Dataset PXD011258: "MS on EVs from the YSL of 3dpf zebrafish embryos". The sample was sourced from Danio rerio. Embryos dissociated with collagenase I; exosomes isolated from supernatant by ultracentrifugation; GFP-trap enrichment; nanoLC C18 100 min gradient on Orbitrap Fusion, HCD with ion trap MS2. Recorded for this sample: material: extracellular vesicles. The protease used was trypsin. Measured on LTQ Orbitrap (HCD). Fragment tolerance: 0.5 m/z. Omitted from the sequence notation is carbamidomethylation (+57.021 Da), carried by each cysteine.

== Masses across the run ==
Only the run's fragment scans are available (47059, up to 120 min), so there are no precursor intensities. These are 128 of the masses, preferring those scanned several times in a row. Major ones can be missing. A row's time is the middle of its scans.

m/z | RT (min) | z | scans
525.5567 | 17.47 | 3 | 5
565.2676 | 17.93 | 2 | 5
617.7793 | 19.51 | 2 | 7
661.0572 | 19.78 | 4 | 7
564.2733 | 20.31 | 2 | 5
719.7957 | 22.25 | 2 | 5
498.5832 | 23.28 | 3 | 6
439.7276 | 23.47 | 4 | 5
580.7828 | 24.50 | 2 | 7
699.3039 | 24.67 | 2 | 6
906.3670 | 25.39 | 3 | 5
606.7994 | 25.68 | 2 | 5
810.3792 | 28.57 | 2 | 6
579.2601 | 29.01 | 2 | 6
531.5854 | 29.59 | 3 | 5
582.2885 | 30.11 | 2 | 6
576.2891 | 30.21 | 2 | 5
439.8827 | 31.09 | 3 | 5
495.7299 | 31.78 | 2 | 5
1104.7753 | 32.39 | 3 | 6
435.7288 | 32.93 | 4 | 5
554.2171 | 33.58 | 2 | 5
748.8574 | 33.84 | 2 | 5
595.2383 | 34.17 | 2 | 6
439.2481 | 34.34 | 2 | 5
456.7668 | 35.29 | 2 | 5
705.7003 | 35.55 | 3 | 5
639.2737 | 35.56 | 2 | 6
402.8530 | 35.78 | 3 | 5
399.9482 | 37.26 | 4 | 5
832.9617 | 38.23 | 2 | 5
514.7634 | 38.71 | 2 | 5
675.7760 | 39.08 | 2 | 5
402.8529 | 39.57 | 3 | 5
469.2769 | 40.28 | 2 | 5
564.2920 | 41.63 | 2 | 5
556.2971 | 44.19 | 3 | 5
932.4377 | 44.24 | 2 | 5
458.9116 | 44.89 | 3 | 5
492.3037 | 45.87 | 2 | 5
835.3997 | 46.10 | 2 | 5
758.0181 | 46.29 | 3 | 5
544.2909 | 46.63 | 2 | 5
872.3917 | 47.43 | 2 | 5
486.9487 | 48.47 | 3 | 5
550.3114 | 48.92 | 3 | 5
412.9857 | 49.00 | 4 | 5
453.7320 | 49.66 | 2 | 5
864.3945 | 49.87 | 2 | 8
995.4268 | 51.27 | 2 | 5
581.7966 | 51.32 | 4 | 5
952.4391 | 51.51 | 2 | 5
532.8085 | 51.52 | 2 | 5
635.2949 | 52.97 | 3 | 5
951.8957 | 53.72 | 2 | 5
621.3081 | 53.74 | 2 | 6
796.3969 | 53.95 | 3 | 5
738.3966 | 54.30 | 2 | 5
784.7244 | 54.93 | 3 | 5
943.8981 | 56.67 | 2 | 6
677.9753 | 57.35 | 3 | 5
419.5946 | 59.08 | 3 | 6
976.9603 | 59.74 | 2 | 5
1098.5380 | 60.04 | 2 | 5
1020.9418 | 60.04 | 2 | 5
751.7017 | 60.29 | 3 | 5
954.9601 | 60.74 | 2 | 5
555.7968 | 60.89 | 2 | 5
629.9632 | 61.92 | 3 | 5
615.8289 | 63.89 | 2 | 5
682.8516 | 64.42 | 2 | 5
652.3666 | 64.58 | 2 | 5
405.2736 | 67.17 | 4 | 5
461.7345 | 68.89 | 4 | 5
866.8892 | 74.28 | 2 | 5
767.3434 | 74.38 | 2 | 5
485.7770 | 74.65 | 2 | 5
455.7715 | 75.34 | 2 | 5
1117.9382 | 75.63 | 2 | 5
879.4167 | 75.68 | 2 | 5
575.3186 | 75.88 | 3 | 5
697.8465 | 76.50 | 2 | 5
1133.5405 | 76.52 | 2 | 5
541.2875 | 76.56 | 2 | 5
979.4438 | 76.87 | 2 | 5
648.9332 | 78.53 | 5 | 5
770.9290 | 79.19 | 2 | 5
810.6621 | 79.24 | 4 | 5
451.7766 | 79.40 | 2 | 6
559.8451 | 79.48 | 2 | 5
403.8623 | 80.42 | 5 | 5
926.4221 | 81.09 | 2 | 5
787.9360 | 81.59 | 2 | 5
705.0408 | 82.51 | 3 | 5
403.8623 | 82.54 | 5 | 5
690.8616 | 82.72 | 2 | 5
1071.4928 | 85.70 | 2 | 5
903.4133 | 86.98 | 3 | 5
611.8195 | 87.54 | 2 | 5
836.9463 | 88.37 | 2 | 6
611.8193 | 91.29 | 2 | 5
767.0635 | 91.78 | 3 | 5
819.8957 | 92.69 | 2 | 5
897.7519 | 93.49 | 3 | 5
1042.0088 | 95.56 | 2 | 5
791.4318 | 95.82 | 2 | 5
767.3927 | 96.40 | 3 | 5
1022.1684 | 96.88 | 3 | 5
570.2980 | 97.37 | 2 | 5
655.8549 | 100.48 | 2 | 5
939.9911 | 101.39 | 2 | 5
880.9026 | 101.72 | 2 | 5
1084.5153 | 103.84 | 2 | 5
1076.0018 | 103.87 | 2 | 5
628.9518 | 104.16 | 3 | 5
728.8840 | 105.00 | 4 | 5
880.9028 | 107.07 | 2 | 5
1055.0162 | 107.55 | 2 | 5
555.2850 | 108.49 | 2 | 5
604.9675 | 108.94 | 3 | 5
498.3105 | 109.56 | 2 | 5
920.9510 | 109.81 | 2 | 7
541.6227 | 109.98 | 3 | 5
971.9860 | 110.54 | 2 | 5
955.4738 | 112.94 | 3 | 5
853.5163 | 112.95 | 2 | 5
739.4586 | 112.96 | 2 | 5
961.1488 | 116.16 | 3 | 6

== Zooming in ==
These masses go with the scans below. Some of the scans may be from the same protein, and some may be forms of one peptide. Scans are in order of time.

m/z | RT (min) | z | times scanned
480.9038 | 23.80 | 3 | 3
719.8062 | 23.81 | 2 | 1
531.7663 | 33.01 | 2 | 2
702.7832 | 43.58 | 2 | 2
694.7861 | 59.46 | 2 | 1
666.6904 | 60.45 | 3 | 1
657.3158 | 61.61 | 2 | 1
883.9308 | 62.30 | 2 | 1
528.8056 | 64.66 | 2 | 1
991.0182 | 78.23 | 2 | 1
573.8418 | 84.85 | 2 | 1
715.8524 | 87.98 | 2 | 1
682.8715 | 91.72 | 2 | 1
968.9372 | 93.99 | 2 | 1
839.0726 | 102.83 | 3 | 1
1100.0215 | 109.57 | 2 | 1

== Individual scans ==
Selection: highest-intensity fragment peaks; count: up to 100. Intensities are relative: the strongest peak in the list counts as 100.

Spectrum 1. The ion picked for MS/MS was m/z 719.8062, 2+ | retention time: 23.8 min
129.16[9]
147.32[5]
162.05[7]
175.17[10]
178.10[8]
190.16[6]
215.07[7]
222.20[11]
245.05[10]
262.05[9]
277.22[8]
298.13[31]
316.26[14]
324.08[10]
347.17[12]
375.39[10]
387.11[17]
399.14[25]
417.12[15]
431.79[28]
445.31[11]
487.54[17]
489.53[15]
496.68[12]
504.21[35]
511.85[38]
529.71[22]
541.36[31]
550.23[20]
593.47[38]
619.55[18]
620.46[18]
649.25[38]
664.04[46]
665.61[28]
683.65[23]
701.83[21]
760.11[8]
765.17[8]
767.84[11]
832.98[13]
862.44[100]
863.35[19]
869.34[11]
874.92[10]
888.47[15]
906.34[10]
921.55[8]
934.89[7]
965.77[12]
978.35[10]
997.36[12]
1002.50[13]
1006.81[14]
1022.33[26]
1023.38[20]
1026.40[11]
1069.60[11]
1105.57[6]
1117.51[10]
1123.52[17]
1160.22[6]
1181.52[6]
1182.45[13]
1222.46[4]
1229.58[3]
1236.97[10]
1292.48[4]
Ion assignments:
175.17 y(1)
504.21 y(5)
664.04 y(6)
765.17 y(7)
862.44 y(8)
431.79 y(8) 2+
1022.33 y(9)
511.85 y(9) 2+
1123.52 y(10)
316.26 b(3)
417.12 b(4)
215.07 y(2)-NH3
1105.57 y(10)-H2O
298.13 b(3)-H2O
399.14 b(4)-H2O
863.35 y(8) M+1
1023.38 y(9) M+1
Proposed sequence: DSITCPTCQGSGR (confidence 99%)
From: Transmembrane protein 106C isoform X1 (tmem106c, A0AC58IKP1)

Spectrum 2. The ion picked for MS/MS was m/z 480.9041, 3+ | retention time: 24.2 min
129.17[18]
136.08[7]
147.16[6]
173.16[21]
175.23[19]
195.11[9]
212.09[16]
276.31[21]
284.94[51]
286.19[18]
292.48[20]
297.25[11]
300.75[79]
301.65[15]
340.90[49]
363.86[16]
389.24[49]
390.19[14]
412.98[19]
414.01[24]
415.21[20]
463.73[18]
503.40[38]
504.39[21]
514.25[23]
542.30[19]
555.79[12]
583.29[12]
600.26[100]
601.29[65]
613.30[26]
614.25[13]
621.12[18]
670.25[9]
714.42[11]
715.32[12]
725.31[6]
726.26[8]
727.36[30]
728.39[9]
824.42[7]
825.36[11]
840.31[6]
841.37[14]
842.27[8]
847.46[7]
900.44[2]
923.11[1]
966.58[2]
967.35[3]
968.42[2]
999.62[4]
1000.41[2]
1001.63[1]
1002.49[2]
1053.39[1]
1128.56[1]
Ion assignments:
175.23 y(1)
276.31 y(2)
389.24 y(3)
195.11 y(3) 2+
503.40 y(4)
600.26 y(5)
300.75 y(5) 2+
714.42 y(6)
284.94 b(2)
414.01 b(3)
542.30 b(4)
613.30 b(5)
727.36 b(6)
841.37 b(7)
824.42 b(7)-NH3
514.25 y(9) 2+ or a(4)
583.29 b(10) 2+ or y(5)-NH3
390.19 y(3) M+1
614.25 b(5) M+1
728.39 b(6) M+1
842.27 b(7) M+1
Proposed sequence: FHEQANNPNLTR (confidence 99%)
From: Hedgehog acyltransferase like, a isoform X1 (hhatla, A0AC58GJZ3)

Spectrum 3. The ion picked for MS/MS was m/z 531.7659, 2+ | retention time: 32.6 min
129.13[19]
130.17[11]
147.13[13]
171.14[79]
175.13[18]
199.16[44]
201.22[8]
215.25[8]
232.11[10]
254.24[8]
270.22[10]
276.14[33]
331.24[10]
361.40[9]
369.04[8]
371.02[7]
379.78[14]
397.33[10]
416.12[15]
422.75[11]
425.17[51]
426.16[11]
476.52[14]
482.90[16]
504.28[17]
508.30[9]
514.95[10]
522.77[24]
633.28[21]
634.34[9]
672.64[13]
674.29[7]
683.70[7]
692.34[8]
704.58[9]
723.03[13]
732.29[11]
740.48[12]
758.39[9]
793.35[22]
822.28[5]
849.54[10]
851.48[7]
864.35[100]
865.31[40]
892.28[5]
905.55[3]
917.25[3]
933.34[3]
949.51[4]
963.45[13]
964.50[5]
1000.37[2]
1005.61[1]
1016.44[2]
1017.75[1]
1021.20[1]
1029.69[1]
Ion assignments:
175.13 y(1)
276.14 y(2)
504.28 y(4)
633.28 y(5)
793.35 y(6)
397.33 y(6) 2+
864.35 y(7)
963.45 y(8)
199.16 b(2)
270.22 b(3)
171.14 a(2)
522.77 precursor-H2O 2+
634.34 y(5) M+1
865.31 y(7) M+1
964.50 y(8) M+1
Proposed sequence: VVACELDTR (confidence 99%)
From: rRNA adenine N(6)-methyltransferase (dimt1l, F1QJ20)

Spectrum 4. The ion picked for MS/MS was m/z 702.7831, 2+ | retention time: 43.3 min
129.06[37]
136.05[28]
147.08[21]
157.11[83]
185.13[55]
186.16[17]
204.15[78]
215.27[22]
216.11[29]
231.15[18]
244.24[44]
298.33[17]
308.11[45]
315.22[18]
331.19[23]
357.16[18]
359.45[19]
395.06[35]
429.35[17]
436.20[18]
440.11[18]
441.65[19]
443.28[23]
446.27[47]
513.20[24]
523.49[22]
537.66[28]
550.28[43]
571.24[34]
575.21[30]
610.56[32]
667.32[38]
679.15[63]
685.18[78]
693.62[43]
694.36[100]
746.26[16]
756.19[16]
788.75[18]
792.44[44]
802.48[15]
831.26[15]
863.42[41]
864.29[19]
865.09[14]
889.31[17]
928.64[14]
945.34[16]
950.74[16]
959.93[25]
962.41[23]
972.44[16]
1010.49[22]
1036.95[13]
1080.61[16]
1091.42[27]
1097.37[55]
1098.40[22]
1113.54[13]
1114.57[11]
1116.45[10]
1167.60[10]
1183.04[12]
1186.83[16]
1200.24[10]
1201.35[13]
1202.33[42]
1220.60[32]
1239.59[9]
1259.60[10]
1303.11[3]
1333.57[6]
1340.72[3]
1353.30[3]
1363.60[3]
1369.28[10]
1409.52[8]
Ion assignments:
147.08 y(1)
436.20 y(3)
550.28 y(4)
679.15 y(5)
792.44 y(6)
863.42 y(7)
1010.49 y(8)
1097.37 y(9)
308.11 b(2)
395.06 b(3)
129.06 y(1)-H2O
693.62 precursor-H2O 2+
864.29 y(7) M+1
1098.40 y(9) M+1
Proposed sequence: CM(ox)SFALENCEK (confidence 99%)
From: Hedgehog acyltransferase like, a isoform X1 (hhatla, A0AC58GJZ3)

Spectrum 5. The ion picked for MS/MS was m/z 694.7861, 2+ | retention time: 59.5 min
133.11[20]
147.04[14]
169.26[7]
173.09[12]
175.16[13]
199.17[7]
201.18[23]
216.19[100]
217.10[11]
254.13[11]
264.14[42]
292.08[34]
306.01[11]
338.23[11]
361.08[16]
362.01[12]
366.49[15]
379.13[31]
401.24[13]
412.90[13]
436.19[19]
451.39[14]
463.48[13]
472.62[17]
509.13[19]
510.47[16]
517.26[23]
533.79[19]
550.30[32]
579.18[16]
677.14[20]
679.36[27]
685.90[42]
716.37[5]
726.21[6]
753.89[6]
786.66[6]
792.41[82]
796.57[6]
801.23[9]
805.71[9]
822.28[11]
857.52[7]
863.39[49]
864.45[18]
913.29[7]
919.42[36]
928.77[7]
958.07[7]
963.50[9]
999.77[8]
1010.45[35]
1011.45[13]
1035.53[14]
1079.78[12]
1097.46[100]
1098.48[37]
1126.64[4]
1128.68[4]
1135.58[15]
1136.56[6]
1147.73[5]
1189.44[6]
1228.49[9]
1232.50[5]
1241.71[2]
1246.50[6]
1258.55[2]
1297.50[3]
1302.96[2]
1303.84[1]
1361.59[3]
Relative to scan 4, this peptide measures about 15.99 Da lighter. Shared peaks include that scan's y(1), y(3), y(4), y(5), y(6), y(7), y(8) and y(9). Shifted by that mass: that scan's b(2) to 292.08, b(3) to 379.13.
Ion assignments:
147.04 y(1)
436.19 y(3)
550.30 y(4)
679.36 y(5)
792.41 y(6)
863.39 y(7)
1010.45 y(8)
1097.46 y(9)
1228.49 y(10)
292.08 b(2)
379.13 b(3)
361.08 b(3)-H2O
509.13 b(4)-NH3
579.18 b(5)-H2O
133.11 a(1)
264.14 a(2)
685.90 precursor-H2O 2+
864.45 y(7) M+1
1011.45 y(8) M+1
1098.48 y(9) M+1
Proposed sequence: CMSFALENCEK (confidence 99%)
From: Hedgehog acyltransferase like, a isoform X1 (hhatla, A0AC58GJZ3)

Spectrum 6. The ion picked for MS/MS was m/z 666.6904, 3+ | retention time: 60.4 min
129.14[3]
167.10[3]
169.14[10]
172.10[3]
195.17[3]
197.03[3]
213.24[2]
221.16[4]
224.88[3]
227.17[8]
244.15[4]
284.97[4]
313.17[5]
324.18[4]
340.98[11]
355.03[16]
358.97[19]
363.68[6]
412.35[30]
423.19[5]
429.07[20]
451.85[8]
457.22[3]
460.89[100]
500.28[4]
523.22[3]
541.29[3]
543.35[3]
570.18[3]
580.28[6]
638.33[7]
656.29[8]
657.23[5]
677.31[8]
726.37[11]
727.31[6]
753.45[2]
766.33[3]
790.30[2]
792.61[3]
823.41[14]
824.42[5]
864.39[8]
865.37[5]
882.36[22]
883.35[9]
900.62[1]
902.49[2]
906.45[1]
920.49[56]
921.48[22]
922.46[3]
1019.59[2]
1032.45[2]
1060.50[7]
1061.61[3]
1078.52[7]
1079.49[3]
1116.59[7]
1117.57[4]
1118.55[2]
Ion assignments:
244.15 y(2)
429.07 y(4)
500.28 y(5)
726.37 y(7)
363.68 y(7) 2+
823.41 y(8)
412.35 y(8) 2+
920.49 y(9)
460.89 y(9) 2+
1019.59 y(10)
1116.59 y(11)
313.17 b(3)
541.29 b(5)
656.29 b(6)
753.45 b(7)
882.36 b(8)
1078.52 b(10)
129.14 y(1)-H2O
227.17 y(2)-NH3
523.22 b(5)-H2O
638.33 b(6)-H2O
864.39 b(8)-H2O
1060.50 b(10)-H2O
172.10 a(2)
657.23 b(6) M+1
727.31 y(7) M+1
824.42 y(8) M+1
883.35 b(8) M+1
921.48 y(9) M+1
1061.61 b(10)-H2O M+1
1079.49 b(10) M+1
1117.57 y(11) M+1
Proposed sequence: QALLDDPEPVPPPEAGKPK (confidence 99%)
From: Hedgehog acyltransferase like, a isoform X1 (hhatla, A0AC58GJZ3)

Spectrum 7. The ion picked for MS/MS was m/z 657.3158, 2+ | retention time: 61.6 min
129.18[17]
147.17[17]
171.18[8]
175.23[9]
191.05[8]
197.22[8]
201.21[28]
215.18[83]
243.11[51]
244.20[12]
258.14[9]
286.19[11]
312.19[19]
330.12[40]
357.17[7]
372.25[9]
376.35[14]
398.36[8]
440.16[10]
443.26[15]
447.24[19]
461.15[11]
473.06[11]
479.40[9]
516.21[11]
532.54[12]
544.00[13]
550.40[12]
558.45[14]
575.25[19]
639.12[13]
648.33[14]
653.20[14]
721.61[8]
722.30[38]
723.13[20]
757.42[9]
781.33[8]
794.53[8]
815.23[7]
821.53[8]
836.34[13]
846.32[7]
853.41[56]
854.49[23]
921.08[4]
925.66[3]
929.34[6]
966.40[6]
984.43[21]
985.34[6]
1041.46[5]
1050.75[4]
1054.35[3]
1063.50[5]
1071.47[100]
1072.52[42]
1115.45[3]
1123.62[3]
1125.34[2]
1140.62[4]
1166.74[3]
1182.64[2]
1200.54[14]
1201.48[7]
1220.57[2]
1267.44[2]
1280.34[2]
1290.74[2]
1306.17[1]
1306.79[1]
Ion assignments:
147.17 y(1)
376.35 y(3)
447.24 y(4)
575.25 y(5)
722.30 y(6)
853.41 y(7)
984.43 y(8)
1071.47 y(9)
1200.54 y(10)
243.11 b(2)
330.12 b(3)
461.15 b(4)
258.14 y(2)-NH3
836.34 y(7)-NH3
966.40 y(8)-H2O
1182.64 y(10)-H2O
312.19 b(3)-H2O
443.26 b(4)-H2O
215.18 a(2)
648.33 precursor-H2O 2+
723.13 y(6) M+1
854.49 y(7) M+1
985.34 y(8) M+1
1072.52 y(9) M+1
1201.48 y(10) M+1
Proposed sequence: LESMMFQATQK (confidence 99%)
From: Lipase maturation factor (lmf2b, F1Q4Q4)

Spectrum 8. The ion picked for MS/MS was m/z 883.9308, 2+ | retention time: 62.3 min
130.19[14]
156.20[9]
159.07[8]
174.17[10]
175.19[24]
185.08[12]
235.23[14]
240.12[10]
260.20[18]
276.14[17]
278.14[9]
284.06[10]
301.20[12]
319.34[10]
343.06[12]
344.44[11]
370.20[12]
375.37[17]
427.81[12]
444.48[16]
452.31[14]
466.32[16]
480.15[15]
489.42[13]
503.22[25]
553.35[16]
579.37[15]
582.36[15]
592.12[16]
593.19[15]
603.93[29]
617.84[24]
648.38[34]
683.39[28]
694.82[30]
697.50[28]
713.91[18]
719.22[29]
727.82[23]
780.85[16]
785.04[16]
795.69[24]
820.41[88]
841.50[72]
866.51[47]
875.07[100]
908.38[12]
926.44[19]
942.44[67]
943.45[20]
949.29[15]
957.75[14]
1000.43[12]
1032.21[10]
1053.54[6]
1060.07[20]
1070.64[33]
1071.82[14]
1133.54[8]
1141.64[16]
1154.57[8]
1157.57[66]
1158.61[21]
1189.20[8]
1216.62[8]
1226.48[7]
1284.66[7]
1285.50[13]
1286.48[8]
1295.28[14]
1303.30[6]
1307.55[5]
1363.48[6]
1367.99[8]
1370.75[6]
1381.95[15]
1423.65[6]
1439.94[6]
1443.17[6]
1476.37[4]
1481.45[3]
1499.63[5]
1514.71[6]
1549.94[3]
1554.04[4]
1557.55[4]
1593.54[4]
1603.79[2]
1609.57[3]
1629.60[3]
Ion assignments: none
Proposed sequence: unidentified

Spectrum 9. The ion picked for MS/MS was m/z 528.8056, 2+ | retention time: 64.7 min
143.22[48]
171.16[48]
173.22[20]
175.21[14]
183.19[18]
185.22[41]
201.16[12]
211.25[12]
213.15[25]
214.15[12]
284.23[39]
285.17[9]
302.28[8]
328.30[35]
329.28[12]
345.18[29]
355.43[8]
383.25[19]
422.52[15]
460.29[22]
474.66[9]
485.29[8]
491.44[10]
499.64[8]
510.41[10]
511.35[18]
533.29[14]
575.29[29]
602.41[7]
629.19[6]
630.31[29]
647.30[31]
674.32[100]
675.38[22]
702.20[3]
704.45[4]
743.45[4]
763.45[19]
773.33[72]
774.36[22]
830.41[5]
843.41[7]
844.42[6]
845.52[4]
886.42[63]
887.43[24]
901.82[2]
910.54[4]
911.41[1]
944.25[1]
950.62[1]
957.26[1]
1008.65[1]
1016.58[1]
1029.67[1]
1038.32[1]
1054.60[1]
Ion assignments:
175.21 y(1)
345.18 y(3)
460.29 y(4)
575.29 y(5)
674.32 y(6)
773.33 y(7)
886.42 y(8)
171.16 b(2)
284.23 b(3)
383.25 b(4)
143.22 a(2)
675.38 y(6) M+1
774.36 y(7) M+1
887.43 y(8) M+1
Proposed sequence: AVLVVDDGIR (confidence 99%)
From: Transmembrane protein 106C isoform X1 (tmem106c, A0AC58IKP1)

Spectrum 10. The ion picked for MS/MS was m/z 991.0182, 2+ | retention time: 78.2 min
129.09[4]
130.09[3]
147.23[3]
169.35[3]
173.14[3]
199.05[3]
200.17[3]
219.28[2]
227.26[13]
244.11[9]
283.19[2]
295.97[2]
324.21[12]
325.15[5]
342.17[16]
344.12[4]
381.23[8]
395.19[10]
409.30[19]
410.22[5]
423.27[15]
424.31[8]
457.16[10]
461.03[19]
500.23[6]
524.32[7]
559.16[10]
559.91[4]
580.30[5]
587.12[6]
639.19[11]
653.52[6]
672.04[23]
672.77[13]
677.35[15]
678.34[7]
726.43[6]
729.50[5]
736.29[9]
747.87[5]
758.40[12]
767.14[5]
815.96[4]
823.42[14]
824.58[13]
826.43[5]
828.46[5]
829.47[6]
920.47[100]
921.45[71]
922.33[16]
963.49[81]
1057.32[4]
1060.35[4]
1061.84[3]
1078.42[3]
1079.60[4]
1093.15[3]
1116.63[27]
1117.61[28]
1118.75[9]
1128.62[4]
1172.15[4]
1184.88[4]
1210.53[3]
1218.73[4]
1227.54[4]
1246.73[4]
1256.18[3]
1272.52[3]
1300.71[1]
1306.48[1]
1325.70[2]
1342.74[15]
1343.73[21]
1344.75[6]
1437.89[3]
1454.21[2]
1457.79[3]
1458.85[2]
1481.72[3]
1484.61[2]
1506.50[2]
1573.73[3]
Compared with scan 6, the neutral mass is about 17.03 Da lighter. Recurring here: scan 6's y(2), y(5), y(7), y(8), y(9), y(9) 2+ and y(11). Shifted by that mass: scan 6's b(5) to 524.32, b(6) to 639.19, b(7) to 736.29.
Ion assignments:
147.23 y(1)
244.11 y(2)
500.23 y(5)
726.43 y(7)
823.42 y(8)
920.47 y(9)
461.03 y(9) 2+
1116.63 y(11)
559.16 y(11) 2+
1342.74 y(13)
672.04 y(13) 2+
1457.79 y(14)
729.50 y(14) 2+
409.30 b(4)
524.32 b(5)
639.19 b(6)
736.29 b(7)
1481.72 b(14)
129.09 y(1)-H2O
1325.70 y(13)-NH3
381.23 a(4)
410.22 b(4) M+1
921.45 y(9) M+1
1458.85 y(14) M+1
Proposed sequence: (pyro)-QALLDDPEPVPPPEAGKPK (confidence 99%)
From: Hedgehog acyltransferase like, a isoform X1 (hhatla, A0AC58GJZ3)

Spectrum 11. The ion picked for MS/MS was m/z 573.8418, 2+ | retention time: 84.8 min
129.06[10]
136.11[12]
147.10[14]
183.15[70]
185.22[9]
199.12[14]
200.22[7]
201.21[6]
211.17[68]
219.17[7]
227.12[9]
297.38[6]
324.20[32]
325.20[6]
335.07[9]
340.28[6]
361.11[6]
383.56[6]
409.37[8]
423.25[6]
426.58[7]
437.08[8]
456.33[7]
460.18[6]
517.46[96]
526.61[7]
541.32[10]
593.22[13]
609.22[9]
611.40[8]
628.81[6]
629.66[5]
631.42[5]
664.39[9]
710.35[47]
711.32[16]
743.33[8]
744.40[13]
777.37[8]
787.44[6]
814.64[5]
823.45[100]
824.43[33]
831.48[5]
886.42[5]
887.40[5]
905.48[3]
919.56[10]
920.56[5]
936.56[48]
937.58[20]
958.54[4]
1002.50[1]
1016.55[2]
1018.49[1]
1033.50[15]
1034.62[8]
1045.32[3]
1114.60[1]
Ion assignments:
147.10 y(1)
423.25 y(3)
823.45 y(7)
1033.50 y(9)
517.46 y(9) 2+
227.12 b(2)
324.20 b(3)
129.06 y(1)-H2O
1016.55 y(9)-NH3
199.12 a(2)
136.11 Imm-Y
824.43 y(7) M+1
1034.62 y(9) M+1
Proposed sequence: LLPTAEVYLK (confidence 40%) / LPLTAEVYLK (confidence 15%)
These differ by one swap of neighbours.
From: Gypsy retrotransposon integrase-like protein 1 (LOC137489128, A0AB32TCG1), if the peptide is right

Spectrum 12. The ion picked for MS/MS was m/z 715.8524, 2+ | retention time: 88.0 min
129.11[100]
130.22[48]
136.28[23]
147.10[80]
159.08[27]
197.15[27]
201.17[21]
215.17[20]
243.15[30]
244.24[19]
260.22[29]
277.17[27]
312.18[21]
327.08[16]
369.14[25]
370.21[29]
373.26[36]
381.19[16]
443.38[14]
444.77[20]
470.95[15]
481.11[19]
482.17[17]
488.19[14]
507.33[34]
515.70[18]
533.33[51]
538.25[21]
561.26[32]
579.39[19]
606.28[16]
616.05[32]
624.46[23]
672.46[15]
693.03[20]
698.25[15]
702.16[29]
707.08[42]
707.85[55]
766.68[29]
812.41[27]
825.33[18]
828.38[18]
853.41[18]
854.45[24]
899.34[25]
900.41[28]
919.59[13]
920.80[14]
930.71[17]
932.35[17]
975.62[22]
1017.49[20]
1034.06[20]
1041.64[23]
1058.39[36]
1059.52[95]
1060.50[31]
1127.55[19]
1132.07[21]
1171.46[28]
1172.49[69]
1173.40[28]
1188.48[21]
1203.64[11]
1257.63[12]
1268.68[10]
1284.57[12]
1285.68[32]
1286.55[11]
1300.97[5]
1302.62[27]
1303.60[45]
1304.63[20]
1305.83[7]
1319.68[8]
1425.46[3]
Ion assignments:
147.10 y(1)
260.22 y(2)
373.26 y(3)
488.19 y(4)
853.41 y(7)
1302.62 y(11)
812.41 b(7)
1058.39 b(9)
1171.46 b(10)
1284.57 b(11)
129.11 y(1)-H2O
243.15 y(2)-NH3
561.26 b(5)-NH3
707.08 precursor-H2O 2+
Proposed sequence: KDGNYSFMDLIK (confidence 99%)
From: Hedgehog acyltransferase like, a isoform X1 (hhatla, A0AC58GJZ3)

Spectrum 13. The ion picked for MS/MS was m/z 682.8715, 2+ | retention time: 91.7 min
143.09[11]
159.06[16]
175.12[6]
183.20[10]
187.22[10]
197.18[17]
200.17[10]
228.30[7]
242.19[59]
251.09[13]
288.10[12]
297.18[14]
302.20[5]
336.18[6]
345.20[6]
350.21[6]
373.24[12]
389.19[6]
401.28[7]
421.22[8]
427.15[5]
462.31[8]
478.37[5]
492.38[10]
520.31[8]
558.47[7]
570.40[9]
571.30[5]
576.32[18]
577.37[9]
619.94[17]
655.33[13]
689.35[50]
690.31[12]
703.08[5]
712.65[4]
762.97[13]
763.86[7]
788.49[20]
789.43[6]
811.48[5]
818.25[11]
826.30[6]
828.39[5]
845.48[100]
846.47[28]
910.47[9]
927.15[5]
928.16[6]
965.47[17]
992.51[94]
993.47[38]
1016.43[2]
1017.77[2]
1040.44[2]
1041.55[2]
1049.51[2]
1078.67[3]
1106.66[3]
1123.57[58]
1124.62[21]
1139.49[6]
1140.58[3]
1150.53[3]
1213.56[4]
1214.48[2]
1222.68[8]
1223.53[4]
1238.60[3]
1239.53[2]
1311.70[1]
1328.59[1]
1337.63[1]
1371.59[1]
Ion assignments:
175.12 y(1)
462.31 y(4)
576.32 y(5)
689.35 y(6)
788.49 y(7)
845.48 y(8)
992.51 y(9)
1123.57 y(10)
1222.68 y(11)
143.09 b(2)
242.19 b(3)
373.24 b(4)
520.31 b(5)
789.43 b(8)
336.18 y(6)-H2O 2+
828.39 y(8)-NH3
1106.66 y(10)-NH3
492.38 a(5)
690.31 y(6) M+1
846.47 y(8) M+1
993.47 y(9) M+1
1124.62 y(10) M+1
1223.53 y(11) M+1
Proposed sequence: AAVMFGVINTVSR (confidence 99%)
From: Hedgehog acyltransferase like, a isoform X1 (hhatla, A0AC58GJZ3)

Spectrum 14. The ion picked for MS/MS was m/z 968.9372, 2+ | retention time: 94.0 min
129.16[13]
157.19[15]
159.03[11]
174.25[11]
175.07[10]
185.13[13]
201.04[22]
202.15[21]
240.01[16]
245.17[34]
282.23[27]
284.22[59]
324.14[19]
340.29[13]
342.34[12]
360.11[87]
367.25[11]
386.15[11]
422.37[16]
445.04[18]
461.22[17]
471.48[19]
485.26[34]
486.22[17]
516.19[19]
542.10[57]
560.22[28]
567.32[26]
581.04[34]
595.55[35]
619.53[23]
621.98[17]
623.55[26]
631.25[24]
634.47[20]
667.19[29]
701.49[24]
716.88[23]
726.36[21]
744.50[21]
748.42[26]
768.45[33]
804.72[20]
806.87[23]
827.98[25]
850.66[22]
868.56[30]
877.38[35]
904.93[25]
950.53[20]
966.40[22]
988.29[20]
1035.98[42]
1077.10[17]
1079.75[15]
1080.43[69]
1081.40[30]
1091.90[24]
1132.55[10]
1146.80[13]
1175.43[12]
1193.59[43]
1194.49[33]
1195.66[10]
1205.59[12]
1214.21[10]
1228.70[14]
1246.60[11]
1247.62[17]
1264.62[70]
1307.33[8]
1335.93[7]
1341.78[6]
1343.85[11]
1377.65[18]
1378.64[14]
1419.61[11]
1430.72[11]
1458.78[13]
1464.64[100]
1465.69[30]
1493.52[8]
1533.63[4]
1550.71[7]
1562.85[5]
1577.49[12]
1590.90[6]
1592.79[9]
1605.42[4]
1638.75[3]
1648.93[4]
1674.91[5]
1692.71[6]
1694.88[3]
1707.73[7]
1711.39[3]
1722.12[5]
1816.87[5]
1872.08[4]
Ion assignments:
748.42 y(6)
966.40 y(8)
1080.43 y(9)
1193.59 y(10)
1264.62 y(11)
1377.65 y(12)
1464.64 y(13)
1692.71 y(15)
245.17 b(2)
360.11 b(3)
560.22 b(5)
744.50 b(7)
1562.85 b(14)
129.16 y(1)-H2O
1246.60 y(11)-H2O
1674.91 y(15)-H2O
542.10 b(5)-H2O
726.36 b(7)-H2O
1081.40 y(9) M+1
1194.49 y(10) M+1
1378.64 y(12) M+1
1465.69 y(13) M+1
Proposed sequence: DEDISLALNMSEDEVEK (confidence 99%)
From: FACT complex subunit SSRP1 (ssrp1a, F1QEB4)

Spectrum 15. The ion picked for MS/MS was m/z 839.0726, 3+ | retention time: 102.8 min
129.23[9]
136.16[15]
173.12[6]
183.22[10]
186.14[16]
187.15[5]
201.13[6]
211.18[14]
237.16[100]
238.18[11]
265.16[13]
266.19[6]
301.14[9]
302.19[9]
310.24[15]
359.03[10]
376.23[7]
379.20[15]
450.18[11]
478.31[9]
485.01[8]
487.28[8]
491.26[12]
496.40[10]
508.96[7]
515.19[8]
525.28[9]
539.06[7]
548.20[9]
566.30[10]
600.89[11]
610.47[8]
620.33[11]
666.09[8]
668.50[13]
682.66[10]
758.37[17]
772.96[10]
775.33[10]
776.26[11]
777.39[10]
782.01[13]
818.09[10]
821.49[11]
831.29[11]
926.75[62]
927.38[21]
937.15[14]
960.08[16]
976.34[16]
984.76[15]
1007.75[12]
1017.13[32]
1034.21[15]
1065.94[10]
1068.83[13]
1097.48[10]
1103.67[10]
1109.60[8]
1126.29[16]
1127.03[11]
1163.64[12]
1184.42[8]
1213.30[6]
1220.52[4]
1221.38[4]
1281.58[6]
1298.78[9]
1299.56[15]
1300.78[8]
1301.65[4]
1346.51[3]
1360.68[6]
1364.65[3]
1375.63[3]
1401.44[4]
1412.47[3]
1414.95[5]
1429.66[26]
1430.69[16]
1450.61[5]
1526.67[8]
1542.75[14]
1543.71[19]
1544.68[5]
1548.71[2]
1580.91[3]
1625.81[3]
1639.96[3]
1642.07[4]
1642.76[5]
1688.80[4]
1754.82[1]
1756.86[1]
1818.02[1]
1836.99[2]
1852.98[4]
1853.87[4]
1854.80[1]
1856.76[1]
Ion assignments:
376.23 y(3)
491.26 y(4)
620.33 y(5)
1097.48 y(9)
1184.42 y(10)
1298.78 y(11)
1429.66 y(12)
1542.75 y(13)
515.19 y(13) 3+
821.49 y(14) 2+
1754.82 y(15)
926.75 y(16) 2+
976.34 y(17) 2+
1126.29 y(20) 2+
265.16 b(2)
379.20 b(3)
450.18 b(4)
1281.58 y(11)-NH3
1548.71 b(14)-NH3
237.16 a(2)
548.20 b(5)-NH3 or y(14) 3+
136.16 Imm-Y
1430.69 y(12) M+1
Proposed sequence: TYNADVPLVLMNSFNTDEDTKK (confidence 99%)
From: UTP--glucose-1-phosphate uridylyltransferase (ugp2a, A0A8M2B230)

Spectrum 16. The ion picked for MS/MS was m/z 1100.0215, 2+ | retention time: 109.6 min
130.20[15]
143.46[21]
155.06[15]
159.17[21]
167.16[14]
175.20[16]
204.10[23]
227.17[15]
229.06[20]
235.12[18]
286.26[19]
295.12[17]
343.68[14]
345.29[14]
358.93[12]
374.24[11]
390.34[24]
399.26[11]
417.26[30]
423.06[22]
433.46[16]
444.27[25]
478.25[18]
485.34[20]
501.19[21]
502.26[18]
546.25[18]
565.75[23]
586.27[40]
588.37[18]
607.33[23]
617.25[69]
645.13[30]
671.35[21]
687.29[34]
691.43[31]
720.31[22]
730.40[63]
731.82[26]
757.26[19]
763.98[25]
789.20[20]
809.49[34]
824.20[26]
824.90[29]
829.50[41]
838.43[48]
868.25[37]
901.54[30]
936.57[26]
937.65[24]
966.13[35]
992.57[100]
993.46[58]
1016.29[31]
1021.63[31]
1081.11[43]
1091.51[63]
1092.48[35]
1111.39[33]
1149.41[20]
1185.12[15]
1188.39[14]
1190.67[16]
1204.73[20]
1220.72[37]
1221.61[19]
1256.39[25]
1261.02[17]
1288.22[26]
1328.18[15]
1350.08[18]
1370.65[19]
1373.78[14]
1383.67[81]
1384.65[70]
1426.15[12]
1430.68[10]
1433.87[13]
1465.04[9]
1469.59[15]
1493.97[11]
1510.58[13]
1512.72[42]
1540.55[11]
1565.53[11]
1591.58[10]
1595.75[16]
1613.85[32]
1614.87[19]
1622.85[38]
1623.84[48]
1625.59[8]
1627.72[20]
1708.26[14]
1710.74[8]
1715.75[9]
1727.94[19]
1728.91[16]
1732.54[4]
Ion assignments:
175.20 y(1)
417.26 y(3)
546.25 y(4)
617.25 y(5)
730.40 y(6)
829.50 y(7)
992.57 y(8)
1220.72 y(10)
1383.67 y(11)
1512.72 y(12)
1613.85 y(13)
1727.94 y(14)
286.26 b(3)
586.27 b(5)
687.29 b(6)
1370.65 b(11)
1469.59 b(12)
399.26 y(3)-H2O
1595.75 y(13)-H2O
1710.74 y(14)-NH3
444.27 a(4)
1625.59 a(14)
159.17 Imm-W
993.46 y(8) M+1
1221.61 y(10) M+1
1384.65 y(11) M+1
1614.87 y(13) M+1
1728.91 y(14) M+1
Proposed sequence: GLDWNTEYEVYVIAENQR (confidence 99%)
From: Neural cell adhesion molecule 1a isoform X3 (ncam1a, A0AB32TG64)

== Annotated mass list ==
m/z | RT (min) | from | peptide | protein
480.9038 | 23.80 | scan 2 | FHEQANNPNLTR | hhatla
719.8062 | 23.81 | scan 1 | DSITCPTCQGSGR | tmem106c
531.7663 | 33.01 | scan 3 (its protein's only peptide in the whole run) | VVACELDTR | dimt1l (rests on one peptide)
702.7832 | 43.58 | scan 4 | CM(ox)SFALENCEK | hhatla
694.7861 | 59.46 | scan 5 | CMSFALENCEK | hhatla
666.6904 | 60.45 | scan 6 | QALLDDPEPVPPPEAGKPK | hhatla
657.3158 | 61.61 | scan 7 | LESMMFQATQK | lmf2b
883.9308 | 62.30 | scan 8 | unknown | -
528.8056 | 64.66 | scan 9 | AVLVVDDGIR | tmem106c
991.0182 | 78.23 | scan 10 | (pyro)-QALLDDPEPVPPPEAGKPK | hhatla
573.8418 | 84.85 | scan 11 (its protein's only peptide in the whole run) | LLPTAEVYLK (only a guess) | Gypsy retrotransposon integrase-like protein 1 (A0AB32TCG1), if the peptide is right (rests on one peptide)
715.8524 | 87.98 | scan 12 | KDGNYSFMDLIK | hhatla
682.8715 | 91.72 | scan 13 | AAVMFGVINTVSR | hhatla
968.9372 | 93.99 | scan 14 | DEDISLALNMSEDEVEK | ssrp1a
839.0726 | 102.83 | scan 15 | TYNADVPLVLMNSFNTDEDTKK | ugp2a
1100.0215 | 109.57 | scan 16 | GLDWNTEYEVYVIAENQR | ncam1a

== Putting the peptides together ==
- Scans 1 and 9: 2 peptides of Transmembrane protein 106C isoform X1 (tmem106c, A0AC58IKP1). These scans cover residues 55-67 and 118-127 of its 275 residues.
- Scans 2, 4, 5, 6, 10, 12 and 13: 5 peptides of Hedgehog acyltransferase like, a isoform X1 (hhatla, A0AC58GJZ3). These scans cover residues 194-216, 235-246, 310-322 and 498-516 of its 518 residues.